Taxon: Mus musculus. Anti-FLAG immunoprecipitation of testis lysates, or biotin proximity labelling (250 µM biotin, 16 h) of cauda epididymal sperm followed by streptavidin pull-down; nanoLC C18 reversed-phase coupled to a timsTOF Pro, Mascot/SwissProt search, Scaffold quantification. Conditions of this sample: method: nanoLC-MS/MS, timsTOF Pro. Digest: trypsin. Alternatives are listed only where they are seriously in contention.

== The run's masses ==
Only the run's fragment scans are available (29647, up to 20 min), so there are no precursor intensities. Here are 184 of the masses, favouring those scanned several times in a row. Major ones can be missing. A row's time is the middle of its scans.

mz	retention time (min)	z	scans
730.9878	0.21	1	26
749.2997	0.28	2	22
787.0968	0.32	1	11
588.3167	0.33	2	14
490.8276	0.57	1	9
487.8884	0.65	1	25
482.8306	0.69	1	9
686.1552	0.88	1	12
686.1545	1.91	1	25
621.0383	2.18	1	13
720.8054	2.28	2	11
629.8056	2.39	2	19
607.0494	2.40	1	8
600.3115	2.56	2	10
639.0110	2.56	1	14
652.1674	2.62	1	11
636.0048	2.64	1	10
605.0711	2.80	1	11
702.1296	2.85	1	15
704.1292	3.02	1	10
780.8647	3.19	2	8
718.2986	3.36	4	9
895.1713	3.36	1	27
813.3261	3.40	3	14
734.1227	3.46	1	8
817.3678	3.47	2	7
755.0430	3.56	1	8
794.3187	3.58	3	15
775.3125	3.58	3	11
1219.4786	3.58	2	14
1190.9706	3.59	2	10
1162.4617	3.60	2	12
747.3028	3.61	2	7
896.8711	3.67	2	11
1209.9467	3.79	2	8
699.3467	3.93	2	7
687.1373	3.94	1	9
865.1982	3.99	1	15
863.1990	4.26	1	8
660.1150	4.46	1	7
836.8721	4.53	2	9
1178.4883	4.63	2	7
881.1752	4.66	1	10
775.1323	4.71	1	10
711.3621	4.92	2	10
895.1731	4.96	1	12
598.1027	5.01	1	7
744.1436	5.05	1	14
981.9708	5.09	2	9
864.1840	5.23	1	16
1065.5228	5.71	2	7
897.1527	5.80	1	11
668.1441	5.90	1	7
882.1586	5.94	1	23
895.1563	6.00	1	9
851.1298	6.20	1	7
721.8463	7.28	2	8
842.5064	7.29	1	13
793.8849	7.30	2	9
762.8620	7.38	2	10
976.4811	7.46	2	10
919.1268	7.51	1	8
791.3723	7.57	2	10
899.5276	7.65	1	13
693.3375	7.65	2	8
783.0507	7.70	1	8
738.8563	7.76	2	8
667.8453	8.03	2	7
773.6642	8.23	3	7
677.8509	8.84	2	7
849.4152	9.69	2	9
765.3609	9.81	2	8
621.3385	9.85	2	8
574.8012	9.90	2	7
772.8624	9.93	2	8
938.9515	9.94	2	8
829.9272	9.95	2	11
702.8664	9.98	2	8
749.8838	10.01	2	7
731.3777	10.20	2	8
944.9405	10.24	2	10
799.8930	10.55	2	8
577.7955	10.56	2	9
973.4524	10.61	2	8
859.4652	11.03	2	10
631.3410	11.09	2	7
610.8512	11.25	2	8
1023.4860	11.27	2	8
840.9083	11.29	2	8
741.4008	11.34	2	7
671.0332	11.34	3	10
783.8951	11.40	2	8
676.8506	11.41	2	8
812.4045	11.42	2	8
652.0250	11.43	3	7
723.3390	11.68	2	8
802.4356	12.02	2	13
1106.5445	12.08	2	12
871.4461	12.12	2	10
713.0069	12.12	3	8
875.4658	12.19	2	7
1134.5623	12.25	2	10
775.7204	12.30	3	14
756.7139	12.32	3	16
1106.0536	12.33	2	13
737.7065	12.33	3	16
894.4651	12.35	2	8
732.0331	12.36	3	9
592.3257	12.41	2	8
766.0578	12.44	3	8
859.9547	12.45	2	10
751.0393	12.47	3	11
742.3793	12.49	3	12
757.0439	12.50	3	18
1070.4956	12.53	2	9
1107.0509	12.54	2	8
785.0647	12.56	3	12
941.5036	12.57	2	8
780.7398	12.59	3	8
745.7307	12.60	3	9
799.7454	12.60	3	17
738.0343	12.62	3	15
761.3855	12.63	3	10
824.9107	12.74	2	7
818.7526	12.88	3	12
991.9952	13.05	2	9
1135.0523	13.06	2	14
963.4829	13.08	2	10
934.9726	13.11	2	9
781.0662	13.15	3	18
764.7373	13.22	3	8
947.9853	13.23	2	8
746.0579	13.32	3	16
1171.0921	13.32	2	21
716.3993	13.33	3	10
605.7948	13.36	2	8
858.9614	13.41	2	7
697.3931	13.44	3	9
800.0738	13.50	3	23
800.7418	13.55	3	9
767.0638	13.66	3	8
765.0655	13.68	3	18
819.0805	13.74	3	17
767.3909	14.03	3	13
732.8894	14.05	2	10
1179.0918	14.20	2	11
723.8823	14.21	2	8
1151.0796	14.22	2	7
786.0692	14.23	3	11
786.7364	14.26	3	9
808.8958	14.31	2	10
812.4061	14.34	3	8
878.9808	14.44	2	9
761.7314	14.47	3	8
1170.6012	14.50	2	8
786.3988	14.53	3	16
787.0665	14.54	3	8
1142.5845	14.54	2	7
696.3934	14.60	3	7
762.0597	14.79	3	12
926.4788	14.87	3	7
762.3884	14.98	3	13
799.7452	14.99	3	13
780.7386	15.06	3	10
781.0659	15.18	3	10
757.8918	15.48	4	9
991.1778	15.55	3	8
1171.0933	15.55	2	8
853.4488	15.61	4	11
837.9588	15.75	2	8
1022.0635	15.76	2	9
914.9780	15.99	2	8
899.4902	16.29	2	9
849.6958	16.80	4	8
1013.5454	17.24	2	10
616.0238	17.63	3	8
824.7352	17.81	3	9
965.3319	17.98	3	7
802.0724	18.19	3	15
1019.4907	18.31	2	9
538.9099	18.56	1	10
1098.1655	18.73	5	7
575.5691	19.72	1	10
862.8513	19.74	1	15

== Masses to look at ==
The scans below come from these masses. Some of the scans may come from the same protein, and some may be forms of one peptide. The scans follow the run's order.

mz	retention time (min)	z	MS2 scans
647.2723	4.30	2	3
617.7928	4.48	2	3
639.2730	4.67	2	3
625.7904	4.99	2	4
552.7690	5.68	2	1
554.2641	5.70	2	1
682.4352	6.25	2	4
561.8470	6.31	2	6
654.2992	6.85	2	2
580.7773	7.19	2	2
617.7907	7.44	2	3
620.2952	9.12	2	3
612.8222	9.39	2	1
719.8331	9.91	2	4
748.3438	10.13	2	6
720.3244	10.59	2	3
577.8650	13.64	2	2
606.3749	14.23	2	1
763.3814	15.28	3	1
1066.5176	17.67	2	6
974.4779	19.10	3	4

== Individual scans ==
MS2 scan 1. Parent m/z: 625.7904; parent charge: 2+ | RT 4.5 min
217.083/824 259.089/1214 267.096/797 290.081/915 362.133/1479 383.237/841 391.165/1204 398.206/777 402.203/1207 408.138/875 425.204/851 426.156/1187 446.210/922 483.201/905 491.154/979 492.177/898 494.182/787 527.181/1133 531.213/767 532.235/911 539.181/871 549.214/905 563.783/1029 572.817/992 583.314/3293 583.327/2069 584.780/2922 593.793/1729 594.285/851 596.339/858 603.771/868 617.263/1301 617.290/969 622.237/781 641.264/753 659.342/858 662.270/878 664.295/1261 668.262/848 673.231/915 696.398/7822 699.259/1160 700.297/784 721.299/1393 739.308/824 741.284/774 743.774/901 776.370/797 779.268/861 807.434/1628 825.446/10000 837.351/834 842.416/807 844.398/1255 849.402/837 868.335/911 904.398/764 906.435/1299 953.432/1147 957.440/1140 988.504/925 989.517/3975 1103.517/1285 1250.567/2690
Best match: M[Oxidation]DYELAEVHK
Probability correct: 0.99
Competing matches: none
From: Cilia- and flagella-associated protein 91 (Cfap91, Q8BRC6)
Peak assignments: 383.237 [y3], 583.314 [y5], 696.398 [y6], 825.446 [y7], 988.504 [y8], 1103.517 [y9], 668.262 [b5], 739.308 [b6], 868.335 [b7], 807.434 [y7-18], 362.133 [b3-64], 721.299 [b6-18], 617.263 [precursor-17(2+)], 1250.567 [precursor], 408.138 [DYE internal]

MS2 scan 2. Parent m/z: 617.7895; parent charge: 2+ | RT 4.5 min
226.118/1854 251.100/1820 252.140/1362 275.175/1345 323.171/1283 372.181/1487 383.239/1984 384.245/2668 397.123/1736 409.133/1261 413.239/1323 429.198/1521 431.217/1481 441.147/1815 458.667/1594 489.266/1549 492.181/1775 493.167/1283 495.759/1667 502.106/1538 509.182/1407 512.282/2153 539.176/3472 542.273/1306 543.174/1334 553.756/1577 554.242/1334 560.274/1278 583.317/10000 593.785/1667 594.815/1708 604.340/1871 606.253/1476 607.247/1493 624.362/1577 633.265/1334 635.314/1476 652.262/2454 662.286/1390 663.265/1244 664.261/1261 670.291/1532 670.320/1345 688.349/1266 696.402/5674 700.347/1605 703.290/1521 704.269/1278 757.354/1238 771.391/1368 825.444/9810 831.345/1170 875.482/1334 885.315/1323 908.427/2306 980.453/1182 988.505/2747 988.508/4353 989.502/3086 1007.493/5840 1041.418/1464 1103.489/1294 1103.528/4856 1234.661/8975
Compared with scan 1, the neutral mass is about 16.00 Da lighter. Recurring here: scan 1's y3, y5, y6, y7, y8 and y9. Moved by the same mass: that scan's b5 to 652.262.
Best match: MDYELAEVHK
Probability correct: 0.99
Competing matches: none
From: Cilia- and flagella-associated protein 91 (Cfap91, Q8BRC6)
Peak assignments: 383.239 [y3], 512.282 [y4], 583.317 [y5], 696.402 [y6], 825.444 [y7], 988.508 [y8], 1103.528 [y9], 539.176 [b4], 652.262 [b5], 413.239 [LAEV internal]

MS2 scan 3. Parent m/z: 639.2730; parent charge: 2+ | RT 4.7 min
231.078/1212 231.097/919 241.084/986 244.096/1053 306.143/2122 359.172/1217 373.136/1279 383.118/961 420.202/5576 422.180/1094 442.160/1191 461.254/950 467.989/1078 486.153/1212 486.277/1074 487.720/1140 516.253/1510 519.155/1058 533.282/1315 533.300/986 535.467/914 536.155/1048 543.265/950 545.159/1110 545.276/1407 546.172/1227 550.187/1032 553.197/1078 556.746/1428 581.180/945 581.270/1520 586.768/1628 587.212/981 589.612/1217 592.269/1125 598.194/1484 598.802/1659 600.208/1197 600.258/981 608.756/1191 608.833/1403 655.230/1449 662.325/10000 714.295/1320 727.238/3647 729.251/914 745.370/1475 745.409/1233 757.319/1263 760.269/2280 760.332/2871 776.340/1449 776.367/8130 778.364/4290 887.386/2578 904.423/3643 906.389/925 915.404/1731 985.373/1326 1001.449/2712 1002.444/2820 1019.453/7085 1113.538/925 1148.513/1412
Best match: EEDQNELNMR
Probability correct: 0.99
Competing matches: none
From: Cilia- and flagella-associated protein 91 (Cfap91, Q8BRC6)
Peak assignments: 420.202 [y3], 533.282 [y4], 662.325 [y5], 776.367 [y6], 904.423 [y7], 1019.453 [y8], 516.253 [y4-17], 887.386 [y7-17], 1001.449 [y8-18], 241.084 [b2-18], 231.097 [a2], 359.172 [LNM internal], 373.136 [EDQ internal], 1002.444 [y8-18 isotope]

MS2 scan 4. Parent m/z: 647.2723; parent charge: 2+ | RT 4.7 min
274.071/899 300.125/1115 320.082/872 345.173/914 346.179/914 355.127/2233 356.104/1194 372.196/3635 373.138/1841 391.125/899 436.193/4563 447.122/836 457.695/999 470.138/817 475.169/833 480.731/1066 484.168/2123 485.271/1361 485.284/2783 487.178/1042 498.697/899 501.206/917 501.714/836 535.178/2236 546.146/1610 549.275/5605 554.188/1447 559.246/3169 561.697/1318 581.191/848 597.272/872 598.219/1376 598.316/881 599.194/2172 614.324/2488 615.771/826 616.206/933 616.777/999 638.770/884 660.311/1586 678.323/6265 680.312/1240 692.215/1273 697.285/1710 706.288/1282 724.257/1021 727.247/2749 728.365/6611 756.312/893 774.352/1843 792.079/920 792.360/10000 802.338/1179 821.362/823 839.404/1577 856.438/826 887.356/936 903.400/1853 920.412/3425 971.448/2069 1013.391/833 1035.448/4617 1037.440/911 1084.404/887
Compared with scan 3, this peptide measures about 16.00 Da heavier. Shifted by that mass: scan 3's y3 to 436.193, y4 to 549.275, y5 to 678.323, y6 to 792.360, y7 to 920.412.
Best match: EEDQNELNM[Oxidation]R
Probability correct: 0.99
Competing matches: none
From: Cilia- and flagella-associated protein 91 (Cfap91, Q8BRC6)
Peak assignments: 436.193 [y3], 549.275 [y4], 678.323 [y5], 792.360 [y6], 920.412 [y7], 1035.448 [y8], 616.206 [b5], 372.196 [y3-64], 614.324 [y5-64], 660.311 [y5-18], 728.365 [y6-64], 774.352 [y6-18], 903.400 [y7-17], 971.448 [y8-64], 356.104 [b3-18], 484.168 [b4-18], 599.194 [b5-17], 727.247 [b6-18]

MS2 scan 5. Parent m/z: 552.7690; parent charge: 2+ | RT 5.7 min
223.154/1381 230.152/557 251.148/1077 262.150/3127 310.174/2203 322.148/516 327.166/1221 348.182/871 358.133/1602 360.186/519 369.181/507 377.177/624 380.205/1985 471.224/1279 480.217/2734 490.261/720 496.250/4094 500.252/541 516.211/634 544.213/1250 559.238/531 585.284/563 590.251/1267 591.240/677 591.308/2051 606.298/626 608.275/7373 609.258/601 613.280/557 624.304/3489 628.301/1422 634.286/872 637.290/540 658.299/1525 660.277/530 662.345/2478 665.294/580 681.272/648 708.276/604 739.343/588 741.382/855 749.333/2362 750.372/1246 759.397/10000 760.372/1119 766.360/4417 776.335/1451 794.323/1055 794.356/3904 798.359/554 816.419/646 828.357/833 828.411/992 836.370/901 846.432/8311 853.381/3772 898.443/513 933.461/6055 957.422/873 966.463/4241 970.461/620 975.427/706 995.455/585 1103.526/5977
Best match: HLNDQWYK selected as M+1
Probability correct: 0.99
Competing matches: none
From: Cilia- and flagella-associated protein 91 (Cfap91, Q8BRC6)
Peak assignments: 310.174 [y2], 496.250 [y3], 624.304 [y4], 739.343 [y5], 853.381 [y6], 966.463 [y7], 251.148 [b2], 480.217 [b4], 608.275 [b5], 794.356 [b6], 957.422 [b7], 606.298 [y4-18], 836.370 [y6-17], 591.240 [b5-17], 776.335 [b6-18], 223.154 [a2], 766.360 [a6], 1103.526 [precursor], 358.133 [NDQ internal], 544.213 [NDQW internal]

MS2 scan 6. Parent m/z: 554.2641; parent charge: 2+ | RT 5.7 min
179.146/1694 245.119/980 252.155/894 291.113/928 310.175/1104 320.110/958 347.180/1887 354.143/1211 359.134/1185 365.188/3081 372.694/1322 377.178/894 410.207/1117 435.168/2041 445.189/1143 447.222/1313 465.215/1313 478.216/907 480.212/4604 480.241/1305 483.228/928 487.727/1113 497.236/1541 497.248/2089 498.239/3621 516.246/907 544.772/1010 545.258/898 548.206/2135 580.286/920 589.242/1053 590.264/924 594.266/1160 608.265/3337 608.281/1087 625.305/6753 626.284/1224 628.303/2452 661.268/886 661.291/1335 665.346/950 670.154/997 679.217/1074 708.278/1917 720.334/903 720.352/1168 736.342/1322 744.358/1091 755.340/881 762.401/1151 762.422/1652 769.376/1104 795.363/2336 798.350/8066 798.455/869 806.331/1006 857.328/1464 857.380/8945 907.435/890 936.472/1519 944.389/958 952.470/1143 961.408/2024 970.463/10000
Best match: HLNDQW[Trp->Kynurenin]YK
Probability correct: 0.90
Competing matches: none
From: Cilia- and flagella-associated protein 91 (Cfap91, Q8BRC6)
Peak assignments: 310.175 [y2], 628.303 [y4], 857.380 [y6], 970.463 [y7], 365.188 [b3], 480.212 [b4], 608.281 [b5], 798.350 [b6], 961.408 [b7], 483.228 [y3-17], 952.470 [y7-18], 347.180 [b3-18], 590.264 [b5-18], 944.389 [b7-17], 545.258 [precursor-18(2+)], 354.143 [W[Trp->Kynurenin]Y internal], 548.206 [NDQW[Trp->Kynurenin] internal]

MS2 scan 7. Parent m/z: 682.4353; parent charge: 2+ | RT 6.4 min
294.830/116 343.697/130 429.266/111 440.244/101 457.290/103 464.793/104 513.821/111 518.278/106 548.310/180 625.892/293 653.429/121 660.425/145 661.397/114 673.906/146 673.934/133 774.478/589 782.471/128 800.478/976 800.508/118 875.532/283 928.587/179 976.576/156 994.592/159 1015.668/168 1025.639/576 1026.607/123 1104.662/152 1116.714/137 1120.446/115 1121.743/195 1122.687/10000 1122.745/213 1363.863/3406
Best match: IKPPKPQIITTK
Probability correct: 0.99
Competing matches: none
From: Cilia- and flagella-associated protein 91 (Cfap91, Q8BRC6)
Peak assignments: 800.478 [y7], 928.587 [y8], 464.793 [y8(2+)], 1025.639 [y9], 1122.687 [y10], 625.892 [y11(2+)], 1015.668 [b9], 1116.714 [b10], 782.471 [y7-18], 1104.662 [y10-18], 673.934 [precursor-17(2+)], 1363.863 [precursor]

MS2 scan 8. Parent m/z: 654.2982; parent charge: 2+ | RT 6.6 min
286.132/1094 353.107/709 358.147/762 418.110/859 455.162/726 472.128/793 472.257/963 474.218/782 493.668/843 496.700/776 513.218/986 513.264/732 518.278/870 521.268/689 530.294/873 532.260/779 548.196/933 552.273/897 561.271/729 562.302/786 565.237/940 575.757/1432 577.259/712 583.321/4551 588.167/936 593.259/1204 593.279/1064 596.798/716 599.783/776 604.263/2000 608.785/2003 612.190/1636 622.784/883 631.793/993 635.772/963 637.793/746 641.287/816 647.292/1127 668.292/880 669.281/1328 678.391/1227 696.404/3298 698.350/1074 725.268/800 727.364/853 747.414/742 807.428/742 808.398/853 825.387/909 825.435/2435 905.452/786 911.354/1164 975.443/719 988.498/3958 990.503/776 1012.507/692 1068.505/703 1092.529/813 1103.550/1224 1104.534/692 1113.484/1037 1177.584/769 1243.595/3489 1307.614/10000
Against scan 1, the neutral mass is about 57.02 Da heavier. The peaks in common include that scan's y5, y6, y7 and y8. Moved by the same mass: that scan's b5 to 725.268.
Best match: [Carbamidomethyl]-M[Oxidation]DYELAEVHK
Probability correct: 0.90
Competing matches: none
From: Cilia- and flagella-associated protein 91 (Cfap91, Q8BRC6)
Peak assignments: 583.321 [y5], 696.404 [y6], 825.435 [y7], 988.498 [y8], 1103.550 [y9], 552.273 [y9(2+)], 612.190 [b4], 725.268 [b5], 678.391 [y6-18], 807.428 [y7-18], 548.196 [b4-64], 455.162 [a3]

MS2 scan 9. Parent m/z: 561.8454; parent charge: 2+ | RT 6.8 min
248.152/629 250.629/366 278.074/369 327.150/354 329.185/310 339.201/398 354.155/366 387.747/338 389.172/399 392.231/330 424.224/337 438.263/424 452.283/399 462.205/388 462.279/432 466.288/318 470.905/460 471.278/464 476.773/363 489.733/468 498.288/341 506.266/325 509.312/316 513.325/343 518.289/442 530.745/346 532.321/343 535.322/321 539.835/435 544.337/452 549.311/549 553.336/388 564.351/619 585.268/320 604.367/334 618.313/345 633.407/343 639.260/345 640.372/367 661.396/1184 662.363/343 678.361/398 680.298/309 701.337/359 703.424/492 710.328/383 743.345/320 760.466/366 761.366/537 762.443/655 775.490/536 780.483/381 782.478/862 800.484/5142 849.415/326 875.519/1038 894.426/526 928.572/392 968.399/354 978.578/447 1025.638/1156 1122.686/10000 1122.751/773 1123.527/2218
Compared with scan 7, this peptide measures about 241.18 Da lighter. Shared peaks include scan 7's y7, y8 and y9. Moved by the same mass: that scan's b10 to 875.519 (b8 here).
Best match: PPKPQIITTK
Probability correct: 0.99
Competing matches: none
From: Cilia- and flagella-associated protein 91 (Cfap91, Q8BRC6)
Peak assignments: 462.279 [y4], 703.424 [y6], 800.484 [y7], 928.572 [y8], 1025.638 [y9], 513.325 [y9(2+)], 661.396 [b6], 387.747 [b7(2+)], 875.519 [b8], 438.263 [b8(2+)], 782.478 [y7-18], 392.231 [y7-17(2+)], 553.336 [precursor-17(2+)], 339.201 [PQI internal], 452.283 [PQII internal]

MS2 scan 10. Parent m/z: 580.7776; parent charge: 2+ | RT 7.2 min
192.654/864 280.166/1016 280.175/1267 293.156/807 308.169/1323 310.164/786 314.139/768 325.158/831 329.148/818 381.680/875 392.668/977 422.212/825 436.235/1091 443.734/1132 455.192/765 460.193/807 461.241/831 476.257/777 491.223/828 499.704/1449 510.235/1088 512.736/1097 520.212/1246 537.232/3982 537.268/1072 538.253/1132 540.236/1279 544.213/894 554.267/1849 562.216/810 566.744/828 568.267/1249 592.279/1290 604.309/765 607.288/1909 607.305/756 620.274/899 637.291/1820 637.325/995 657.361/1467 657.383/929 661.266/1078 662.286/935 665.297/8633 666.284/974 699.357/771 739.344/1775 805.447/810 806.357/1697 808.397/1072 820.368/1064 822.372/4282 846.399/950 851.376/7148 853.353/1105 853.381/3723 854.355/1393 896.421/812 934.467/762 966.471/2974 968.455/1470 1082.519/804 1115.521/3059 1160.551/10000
Best match: [Carbamidomethyl]-HLNDQWYK
Probability correct: 0.60
Competing matches: H[Carbamidomethyl]LNDQWYK (0.25)
The peaks do not settle the modification site.
From: Cilia- and flagella-associated protein 91 (Cfap91, Q8BRC6)
Peak assignments (best match): 739.344 [y5], 853.381 [y6], 966.471 [y7], 308.169 [b2], 422.212 [b3], 537.232 [b4], 665.297 [b5], 851.376 [b6], 607.288 [y4-17], 520.212 [b4-17], 280.175 [a2], 1160.551 [precursor], 544.213 [NDQW internal]

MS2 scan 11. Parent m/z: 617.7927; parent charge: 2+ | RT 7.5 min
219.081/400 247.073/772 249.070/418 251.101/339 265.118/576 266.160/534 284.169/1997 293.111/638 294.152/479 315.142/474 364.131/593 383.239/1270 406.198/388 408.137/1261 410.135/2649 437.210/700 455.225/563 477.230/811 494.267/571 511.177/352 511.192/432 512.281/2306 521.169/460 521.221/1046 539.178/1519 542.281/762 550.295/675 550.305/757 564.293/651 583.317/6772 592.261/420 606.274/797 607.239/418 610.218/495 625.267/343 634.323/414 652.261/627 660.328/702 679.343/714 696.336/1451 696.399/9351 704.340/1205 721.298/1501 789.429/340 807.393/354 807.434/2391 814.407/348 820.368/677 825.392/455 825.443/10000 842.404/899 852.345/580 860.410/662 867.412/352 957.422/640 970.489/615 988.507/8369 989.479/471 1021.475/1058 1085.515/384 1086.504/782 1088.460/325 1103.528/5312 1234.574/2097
The same precursor as scan 2, but 3 min later. The peaks in common include that scan's b5, y3, y4, y5, y6, y7, y8 and y9.
Best match: MDYELAEVHK
Probability correct: 0.99
Competing matches: none
From: Cilia- and flagella-associated protein 91 (Cfap91, Q8BRC6)
Peak assignments: 284.169 [y2], 383.239 [y3], 512.281 [y4], 583.317 [y5], 696.399 [y6], 825.443 [y7], 988.507 [y8], 1103.528 [y9], 247.073 [b2], 410.135 [b3], 539.178 [b4], 652.261 [b5], 852.345 [b7], 1088.460 [b9], 266.160 [y2-18], 494.267 [y4-18], 807.434 [y7-18], 970.489 [y8-18], 1085.515 [y9-18], 1086.504 [y9-17], 521.169 [b4-18], 219.081 [a2], 1234.574 [precursor], 265.118 [YE-28 internal], 293.111 [YE internal], 406.198 [YEL internal], 408.137 [DYE internal], 437.210 [AEVH internal], 477.230 [YELA internal], 521.221 [DYEL internal]

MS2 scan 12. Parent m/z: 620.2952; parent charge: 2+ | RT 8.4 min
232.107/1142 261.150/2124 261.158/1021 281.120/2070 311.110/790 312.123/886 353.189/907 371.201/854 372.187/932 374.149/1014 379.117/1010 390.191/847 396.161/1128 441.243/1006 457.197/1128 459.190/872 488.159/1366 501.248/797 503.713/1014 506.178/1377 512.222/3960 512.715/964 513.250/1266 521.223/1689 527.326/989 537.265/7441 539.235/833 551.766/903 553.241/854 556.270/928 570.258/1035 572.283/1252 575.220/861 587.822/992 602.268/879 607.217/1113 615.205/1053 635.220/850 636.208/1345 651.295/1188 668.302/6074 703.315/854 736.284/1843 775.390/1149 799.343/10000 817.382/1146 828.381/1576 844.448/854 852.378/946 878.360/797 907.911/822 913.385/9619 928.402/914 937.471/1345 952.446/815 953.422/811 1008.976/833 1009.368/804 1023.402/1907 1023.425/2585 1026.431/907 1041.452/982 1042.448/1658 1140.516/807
Best match: VVQNMMFE[Carbamidomethyl]GK
Probability correct: 0.60
Competing matches: VVQNMMFEGK[Carbamidomethyl] (0.10)
The peaks do not settle the modification site.
From: Cilia- and flagella-associated protein 91 (Cfap91, Q8BRC6), if the peptide is right
Peak assignments (best match): 390.191 [y3], 537.265 [y4], 668.302 [y5], 799.343 [y6], 913.385 [y7], 457.197 [y7(2+)], 1041.452 [y8], 521.223 [y8(2+)], 1140.516 [y9], 441.243 [b4], 572.283 [b5], 703.315 [b6], 372.187 [y3-18], 1023.425 [y8-18], 512.222 [y8-18(2+)], 512.715 [y8-17(2+)], 374.149 [QNM internal]

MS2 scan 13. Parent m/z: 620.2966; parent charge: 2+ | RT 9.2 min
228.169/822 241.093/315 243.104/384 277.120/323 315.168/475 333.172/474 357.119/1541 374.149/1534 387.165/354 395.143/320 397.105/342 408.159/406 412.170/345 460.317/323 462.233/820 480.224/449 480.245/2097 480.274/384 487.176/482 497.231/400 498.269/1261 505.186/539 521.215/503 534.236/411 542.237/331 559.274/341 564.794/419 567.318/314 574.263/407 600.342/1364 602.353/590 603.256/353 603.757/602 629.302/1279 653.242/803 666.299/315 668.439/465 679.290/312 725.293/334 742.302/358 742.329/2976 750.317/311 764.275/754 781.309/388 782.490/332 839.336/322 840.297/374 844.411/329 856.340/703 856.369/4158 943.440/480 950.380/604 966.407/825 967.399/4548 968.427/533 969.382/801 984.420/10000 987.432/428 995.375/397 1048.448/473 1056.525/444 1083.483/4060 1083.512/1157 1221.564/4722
Best match: [Carbamidomethyl]-VVQNMMFEGK
Probability correct: 0.90
Competing matches: none
From: Cilia- and flagella-associated protein 91 (Cfap91, Q8BRC6)
Peak assignments: 333.172 [y3], 480.245 [y4], 742.329 [y6], 856.369 [y7], 984.420 [y8], 1083.483 [y9], 498.269 [b4], 629.302 [b5], 315.168 [y3-18], 462.233 [y4-18], 725.293 [y6-17], 839.336 [y7-17], 966.407 [y8-18], 967.399 [y8-17], 228.169 [a2], 374.149 [QNM internal], 408.159 [MFE internal], 505.186 [QNMM internal]

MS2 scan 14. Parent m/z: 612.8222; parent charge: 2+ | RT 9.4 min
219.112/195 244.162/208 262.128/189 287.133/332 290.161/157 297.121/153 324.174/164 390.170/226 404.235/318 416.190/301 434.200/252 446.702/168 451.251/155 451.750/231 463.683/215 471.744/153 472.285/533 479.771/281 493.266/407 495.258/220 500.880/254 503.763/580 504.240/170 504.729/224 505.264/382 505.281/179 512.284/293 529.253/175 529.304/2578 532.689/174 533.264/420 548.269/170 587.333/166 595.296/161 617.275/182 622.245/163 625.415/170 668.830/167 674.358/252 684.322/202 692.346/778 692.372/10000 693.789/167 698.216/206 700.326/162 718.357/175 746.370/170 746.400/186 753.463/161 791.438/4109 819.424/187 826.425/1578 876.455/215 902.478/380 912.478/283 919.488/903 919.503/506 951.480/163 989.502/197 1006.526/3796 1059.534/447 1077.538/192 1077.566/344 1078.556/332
Best match: FASQVYGPLSR
Probability correct: 0.99
Competing matches: none
From: Cilia- and flagella-associated protein 91 (Cfap91, Q8BRC6)
Peak assignments: 472.285 [y4], 529.304 [y5], 692.372 [y6], 791.438 [y7], 919.503 [y8], 1006.526 [y9], 503.763 [y9(2+)], 1077.566 [y10], 219.112 [b2], 434.200 [b4], 533.264 [b5], 512.284 [y5-17], 674.358 [y6-18], 902.478 [y8-17], 451.251 [y8-18(2+)], 989.502 [y9-17], 495.258 [y9-17(2+)], 1059.534 [y10-18], 416.190 [b4-18], 287.133 [ASQ internal]

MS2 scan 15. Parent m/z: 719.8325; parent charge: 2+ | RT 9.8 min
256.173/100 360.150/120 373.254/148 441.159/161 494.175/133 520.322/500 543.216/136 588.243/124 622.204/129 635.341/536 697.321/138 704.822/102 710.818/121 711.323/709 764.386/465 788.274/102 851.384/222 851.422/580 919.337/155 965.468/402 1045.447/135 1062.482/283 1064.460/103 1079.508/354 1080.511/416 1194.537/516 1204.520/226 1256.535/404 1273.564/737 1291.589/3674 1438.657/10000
Best match: FPDNNSEDFVVR
Probability correct: 0.99
Competing matches: none
From: Cilia- and flagella-associated protein 91 (Cfap91, Q8BRC6)
Peak assignments: 373.254 [y3], 520.322 [y4], 635.341 [y5], 764.386 [y6], 851.422 [y7], 965.468 [y8], 1079.508 [y9], 1194.537 [y10], 1291.589 [y11], 360.150 [b3], 588.243 [b5], 919.337 [b8], 1062.482 [y9-17], 1273.564 [y11-18], 710.818 [precursor-18(2+)], 711.323 [precursor-17(2+)], 1438.657 [precursor], 1080.511 [y9 isotope]

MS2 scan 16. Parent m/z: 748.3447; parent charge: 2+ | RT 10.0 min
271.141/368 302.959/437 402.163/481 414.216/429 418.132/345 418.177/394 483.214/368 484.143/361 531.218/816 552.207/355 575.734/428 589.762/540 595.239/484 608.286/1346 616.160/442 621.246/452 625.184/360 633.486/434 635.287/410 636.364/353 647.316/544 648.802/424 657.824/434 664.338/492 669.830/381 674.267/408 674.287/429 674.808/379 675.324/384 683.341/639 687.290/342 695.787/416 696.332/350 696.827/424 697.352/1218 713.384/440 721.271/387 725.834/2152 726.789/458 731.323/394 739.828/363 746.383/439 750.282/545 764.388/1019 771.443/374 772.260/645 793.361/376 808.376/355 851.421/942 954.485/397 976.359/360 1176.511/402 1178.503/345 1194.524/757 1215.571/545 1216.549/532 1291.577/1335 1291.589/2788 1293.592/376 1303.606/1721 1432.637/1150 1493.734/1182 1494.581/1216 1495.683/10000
Best match: [Carbamidomethyl]-FPDNNSEDFVVR
Probability correct: 0.40
Competing matches: none
From: Cilia- and flagella-associated protein 91 (Cfap91, Q8BRC6), if the peptide is right
Peak assignments: 764.388 [y6], 851.421 [y7], 1194.524 [y10], 1291.589 [y11], 531.218 [b4], 976.359 [b8], 746.383 [y6-18], 1176.511 [y10-18], 739.828 [precursor-17(2+)], 1495.683 [precursor]

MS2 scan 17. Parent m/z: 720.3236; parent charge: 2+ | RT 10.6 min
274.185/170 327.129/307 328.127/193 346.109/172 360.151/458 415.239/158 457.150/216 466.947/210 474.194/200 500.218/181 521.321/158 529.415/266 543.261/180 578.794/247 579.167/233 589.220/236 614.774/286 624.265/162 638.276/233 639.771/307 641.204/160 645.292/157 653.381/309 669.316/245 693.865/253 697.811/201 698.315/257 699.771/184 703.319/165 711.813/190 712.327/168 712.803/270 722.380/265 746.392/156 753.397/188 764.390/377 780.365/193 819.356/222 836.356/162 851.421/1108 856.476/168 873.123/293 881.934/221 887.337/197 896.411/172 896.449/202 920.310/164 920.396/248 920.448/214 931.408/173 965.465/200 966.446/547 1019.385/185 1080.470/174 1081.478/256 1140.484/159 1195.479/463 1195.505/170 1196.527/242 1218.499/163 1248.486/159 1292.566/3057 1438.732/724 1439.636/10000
Relative to scan 15, this peptide measures about 0.98 Da heavier. The peaks in common include that scan's b3, y6 and y7. Moved by the same mass: that scan's b5 to 589.220, b8 to 920.310, y8 to 966.446, y9 to 1080.470, y10 to 1195.505.
Best match: FPDNN[Deamidated]SEDFVVR
Probability correct: 0.98
Competing matches: none
From: Cilia- and flagella-associated protein 91 (Cfap91, Q8BRC6)
Peak assignments: 274.185 [y2], 764.390 [y6], 851.421 [y7], 966.446 [y8], 1080.470 [y9], 1195.505 [y10], 1292.566 [y11], 360.151 [b3], 474.194 [b4], 589.220 [b5], 920.310 [b8], 638.276 [y11-17(2+)], 1248.486 [b11-17], 711.813 [precursor-17(2+)], 1439.636 [precursor], 327.129 [PDN internal]

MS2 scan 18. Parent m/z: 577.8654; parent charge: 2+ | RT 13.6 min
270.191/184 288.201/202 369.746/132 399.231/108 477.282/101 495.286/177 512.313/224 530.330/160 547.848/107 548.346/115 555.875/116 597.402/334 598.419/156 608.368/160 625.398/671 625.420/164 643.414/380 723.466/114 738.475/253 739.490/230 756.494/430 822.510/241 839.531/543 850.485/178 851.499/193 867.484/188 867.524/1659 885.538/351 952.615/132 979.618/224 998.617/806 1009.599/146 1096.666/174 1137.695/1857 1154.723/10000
Best match: RLELILELR
Probability correct: 0.99
Competing matches: none
From: Cilia- and flagella-associated protein 91 (Cfap91, Q8BRC6)
Peak assignments: 288.201 [y2], 530.330 [y4], 643.414 [y5], 756.494 [y6], 885.538 [y7], 998.617 [y8], 270.191 [b2], 399.231 [b3], 512.313 [b4], 625.398 [b5], 738.475 [b6], 369.746 [b6(2+)], 867.524 [b7], 495.286 [b4-17], 608.368 [b5-17], 850.485 [b7-17], 597.402 [a5], 839.531 [a7], 1154.723 [precursor]

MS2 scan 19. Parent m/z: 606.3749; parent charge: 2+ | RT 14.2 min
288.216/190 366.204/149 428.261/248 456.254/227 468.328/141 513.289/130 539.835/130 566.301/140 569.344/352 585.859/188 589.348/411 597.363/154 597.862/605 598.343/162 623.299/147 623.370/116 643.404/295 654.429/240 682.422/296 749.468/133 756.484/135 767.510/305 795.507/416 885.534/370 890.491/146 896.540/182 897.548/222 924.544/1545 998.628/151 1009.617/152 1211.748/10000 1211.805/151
Compared with scan 18, the neutral mass is about 57.02 Da heavier. Recurring here: that scan's y5, y6, y7 and y8. Shifted by that mass: scan 18's b3 to 456.254, b4 to 569.344, b5 to 682.422, b6 to 795.507, b7 to 924.544.
Best match: [Carbamidomethyl]-RLELILELR
Probability correct: 0.70
Competing matches: none
From: Cilia- and flagella-associated protein 91 (Cfap91, Q8BRC6), if the peptide is right
Peak assignments: 643.404 [y5], 756.484 [y6], 885.534 [y7], 998.628 [y8], 456.254 [b3], 569.344 [b4], 682.422 [b5], 795.507 [b6], 924.544 [b7], 428.261 [a3], 654.429 [a5], 767.510 [a6], 597.363 [precursor-18(2+)], 597.862 [precursor-17(2+)], 1211.748 [precursor]

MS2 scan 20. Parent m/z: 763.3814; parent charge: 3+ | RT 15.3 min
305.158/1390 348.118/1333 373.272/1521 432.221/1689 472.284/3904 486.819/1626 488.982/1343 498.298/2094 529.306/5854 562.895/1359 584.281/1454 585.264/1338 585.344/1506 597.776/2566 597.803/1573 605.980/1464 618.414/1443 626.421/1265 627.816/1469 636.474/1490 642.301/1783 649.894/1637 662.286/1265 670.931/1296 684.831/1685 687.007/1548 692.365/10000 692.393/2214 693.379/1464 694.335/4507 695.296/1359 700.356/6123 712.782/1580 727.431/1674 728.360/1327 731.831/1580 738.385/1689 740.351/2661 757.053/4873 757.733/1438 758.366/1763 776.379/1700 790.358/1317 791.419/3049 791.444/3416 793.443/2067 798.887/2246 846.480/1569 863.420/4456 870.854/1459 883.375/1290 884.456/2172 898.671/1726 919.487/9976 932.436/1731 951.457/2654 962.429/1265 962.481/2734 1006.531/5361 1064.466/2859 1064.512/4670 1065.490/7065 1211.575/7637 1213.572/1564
Compared with scan 14, the neutral mass is about 1063.49 Da heavier. Recurring here: that scan's y4, y5, y6, y7, y8 and y9.
Best match: RDIISDYSNFASQVYGPLSR
Probability correct: 0.99
Competing matches: none
From: Cilia- and flagella-associated protein 91 (Cfap91, Q8BRC6)
Peak assignments: 472.284 [y4], 529.306 [y5], 692.365 [y6], 791.444 [y7], 919.487 [y8], 1006.531 [y9], 498.298 [b4], 585.344 [b5], 700.356 [b6], 863.420 [b7], 432.221 [b7(2+)], 1064.512 [b9], 1211.575 [b10], 798.887 [b14(2+)], 932.436 [b8-18], 597.776 [b10-17(2+)], 740.351 [b13-18(2+)], 790.358 [b14-17(2+)]

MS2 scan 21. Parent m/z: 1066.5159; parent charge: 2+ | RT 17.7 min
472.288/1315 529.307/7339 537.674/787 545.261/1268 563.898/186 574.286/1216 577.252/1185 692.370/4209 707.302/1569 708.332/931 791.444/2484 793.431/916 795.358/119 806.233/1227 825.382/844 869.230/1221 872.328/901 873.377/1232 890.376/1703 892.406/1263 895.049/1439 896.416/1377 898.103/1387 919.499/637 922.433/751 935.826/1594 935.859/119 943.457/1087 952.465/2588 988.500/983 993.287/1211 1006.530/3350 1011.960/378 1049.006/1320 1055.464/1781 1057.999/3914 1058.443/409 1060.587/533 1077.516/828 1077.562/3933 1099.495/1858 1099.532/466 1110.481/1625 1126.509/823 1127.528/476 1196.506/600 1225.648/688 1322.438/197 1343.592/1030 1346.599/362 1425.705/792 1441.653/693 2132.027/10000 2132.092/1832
Relative to scan 20, this peptide measures about 156.11 Da lighter. The peaks in common include that scan's y4, y5, y6, y7, y8 and y9. Moved by the same mass: scan 20's b10 to 1055.464 (b9 here).
Best match: DIISDYSNFASQVYGPLSR
Probability correct: 0.98
Competing matches: none
From: Cilia- and flagella-associated protein 91 (Cfap91, Q8BRC6)
Peak assignments: 472.288 [y4], 529.307 [y5], 692.370 [y6], 791.444 [y7], 919.499 [y8], 1006.530 [y9], 1077.562 [y10], 1425.705 [y13], 952.465 [y17(2+)], 1055.464 [b9], 1126.509 [b10], 943.457 [y17-18(2+)], 890.376 [b8-18], 1196.506 [b11-17], 1057.999 [precursor-17(2+)], 2132.027 [precursor]

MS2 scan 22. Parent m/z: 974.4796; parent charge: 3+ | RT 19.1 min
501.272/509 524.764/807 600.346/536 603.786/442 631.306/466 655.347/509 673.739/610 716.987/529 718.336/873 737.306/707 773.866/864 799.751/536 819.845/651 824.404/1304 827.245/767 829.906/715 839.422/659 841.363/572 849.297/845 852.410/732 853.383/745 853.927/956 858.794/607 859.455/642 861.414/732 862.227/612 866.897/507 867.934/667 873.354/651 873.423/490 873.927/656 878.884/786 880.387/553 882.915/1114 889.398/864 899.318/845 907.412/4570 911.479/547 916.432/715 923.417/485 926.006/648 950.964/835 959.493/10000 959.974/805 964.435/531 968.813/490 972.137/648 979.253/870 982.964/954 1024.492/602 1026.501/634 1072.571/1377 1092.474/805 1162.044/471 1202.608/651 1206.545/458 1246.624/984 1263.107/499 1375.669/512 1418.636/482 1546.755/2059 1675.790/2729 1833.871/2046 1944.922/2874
Best match: NHYLNTYEGLVELESSLPDFVTQPR
Probability correct: 0.90
Competing matches: none
From: Cilia- and flagella-associated protein 91 (Cfap91, Q8BRC6)
Peak assignments: 501.272 [y4], 600.346 [y5], 959.493 [y8], 1072.571 [y9], 1246.624 [y11], 1375.669 [y12], 1092.474 [b9], 1546.755 [b13], 773.866 [b13(2+)], 1675.790 [b14], 889.398 [b7-17], 916.432 [b16-18(2+)], 1944.922 [b17-18], 968.813 [precursor-17(3+)]

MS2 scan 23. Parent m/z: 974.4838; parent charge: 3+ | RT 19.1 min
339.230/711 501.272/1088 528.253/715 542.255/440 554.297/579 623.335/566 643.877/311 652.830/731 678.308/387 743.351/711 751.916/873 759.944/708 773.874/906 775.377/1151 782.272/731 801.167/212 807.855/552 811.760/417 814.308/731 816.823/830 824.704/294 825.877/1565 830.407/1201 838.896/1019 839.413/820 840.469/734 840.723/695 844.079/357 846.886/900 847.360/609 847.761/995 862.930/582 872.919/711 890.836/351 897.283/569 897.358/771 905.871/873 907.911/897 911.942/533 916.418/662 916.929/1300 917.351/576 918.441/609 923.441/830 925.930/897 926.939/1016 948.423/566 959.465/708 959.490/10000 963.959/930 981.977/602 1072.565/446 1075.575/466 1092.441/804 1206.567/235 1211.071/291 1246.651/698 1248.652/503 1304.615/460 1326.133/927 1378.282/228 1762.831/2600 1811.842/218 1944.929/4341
The same precursor as scan 22 and at about the same time. Recurring here: scan 22's b13(2+), y4, y8, y9 and y11.
Best match: NHYLNTYEGLVELESSLPDFVTQPR
Probability correct: 0.90
Competing matches: none
From: Cilia- and flagella-associated protein 91 (Cfap91, Q8BRC6)
Peak assignments: 501.272 [y4], 959.490 [y8], 1072.565 [y9], 1246.651 [y11], 528.253 [b4], 743.351 [b6], 1304.615 [b11], 652.830 [b11(2+)], 773.874 [b13(2+)], 1762.831 [b15], 981.977 [b17(2+)], 1211.071 [b21(2+)], 872.919 [b15-18(2+)], 916.418 [b16-18(2+)], 916.929 [b16-17(2+)], 1944.929 [b17-18]

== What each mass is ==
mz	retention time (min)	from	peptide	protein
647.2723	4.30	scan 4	EEDQNELNM[Oxidation]R	Cfap91
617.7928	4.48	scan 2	MDYELAEVHK	Cfap91
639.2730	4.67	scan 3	EEDQNELNMR	Cfap91
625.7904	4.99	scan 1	M[Oxidation]DYELAEVHK	Cfap91
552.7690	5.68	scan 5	HLNDQWYK selected as M+1	Cfap91
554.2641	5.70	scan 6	HLNDQW[Trp->Kynurenin]YK	Cfap91
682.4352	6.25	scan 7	IKPPKPQIITTK	Cfap91
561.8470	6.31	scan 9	PPKPQIITTK	Cfap91
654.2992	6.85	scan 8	[Carbamidomethyl]-M[Oxidation]DYELAEVHK	Cfap91
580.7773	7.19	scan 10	[Carbamidomethyl]-HLNDQWYK (site uncertain)	Cfap91
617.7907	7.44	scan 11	MDYELAEVHK	Cfap91
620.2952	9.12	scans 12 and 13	[Carbamidomethyl]-VVQNMMFEGK	Cfap91
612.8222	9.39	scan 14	FASQVYGPLSR	Cfap91
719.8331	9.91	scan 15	FPDNNSEDFVVR	Cfap91
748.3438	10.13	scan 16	[Carbamidomethyl]-FPDNNSEDFVVR (only a guess)	Cfap91, if the peptide is right
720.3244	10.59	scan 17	FPDNN[Deamidated]SEDFVVR	Cfap91
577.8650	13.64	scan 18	RLELILELR	Cfap91
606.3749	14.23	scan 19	[Carbamidomethyl]-RLELILELR (uncertain)	Cfap91, if the peptide is right
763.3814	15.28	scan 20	RDIISDYSNFASQVYGPLSR	Cfap91
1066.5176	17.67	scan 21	DIISDYSNFASQVYGPLSR	Cfap91
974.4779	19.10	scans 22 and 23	NHYLNTYEGLVELESSLPDFVTQPR	Cfap91

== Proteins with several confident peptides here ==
- Scans 1, 2, 3, 4, 5, 6, 7, 8, 9, 10, 11, 13, 14, 15, 17, 18, 20, 21, 22 and 23: 12 peptides of Cilia- and flagella-associated protein 91 (Cfap91, Q8BRC6). These scans cover residues 303-320, 357-376, 380-428, 438-447, 506-515 and 518-526 of its 783 residues. Scans 12, 16 and 19 may belong here too.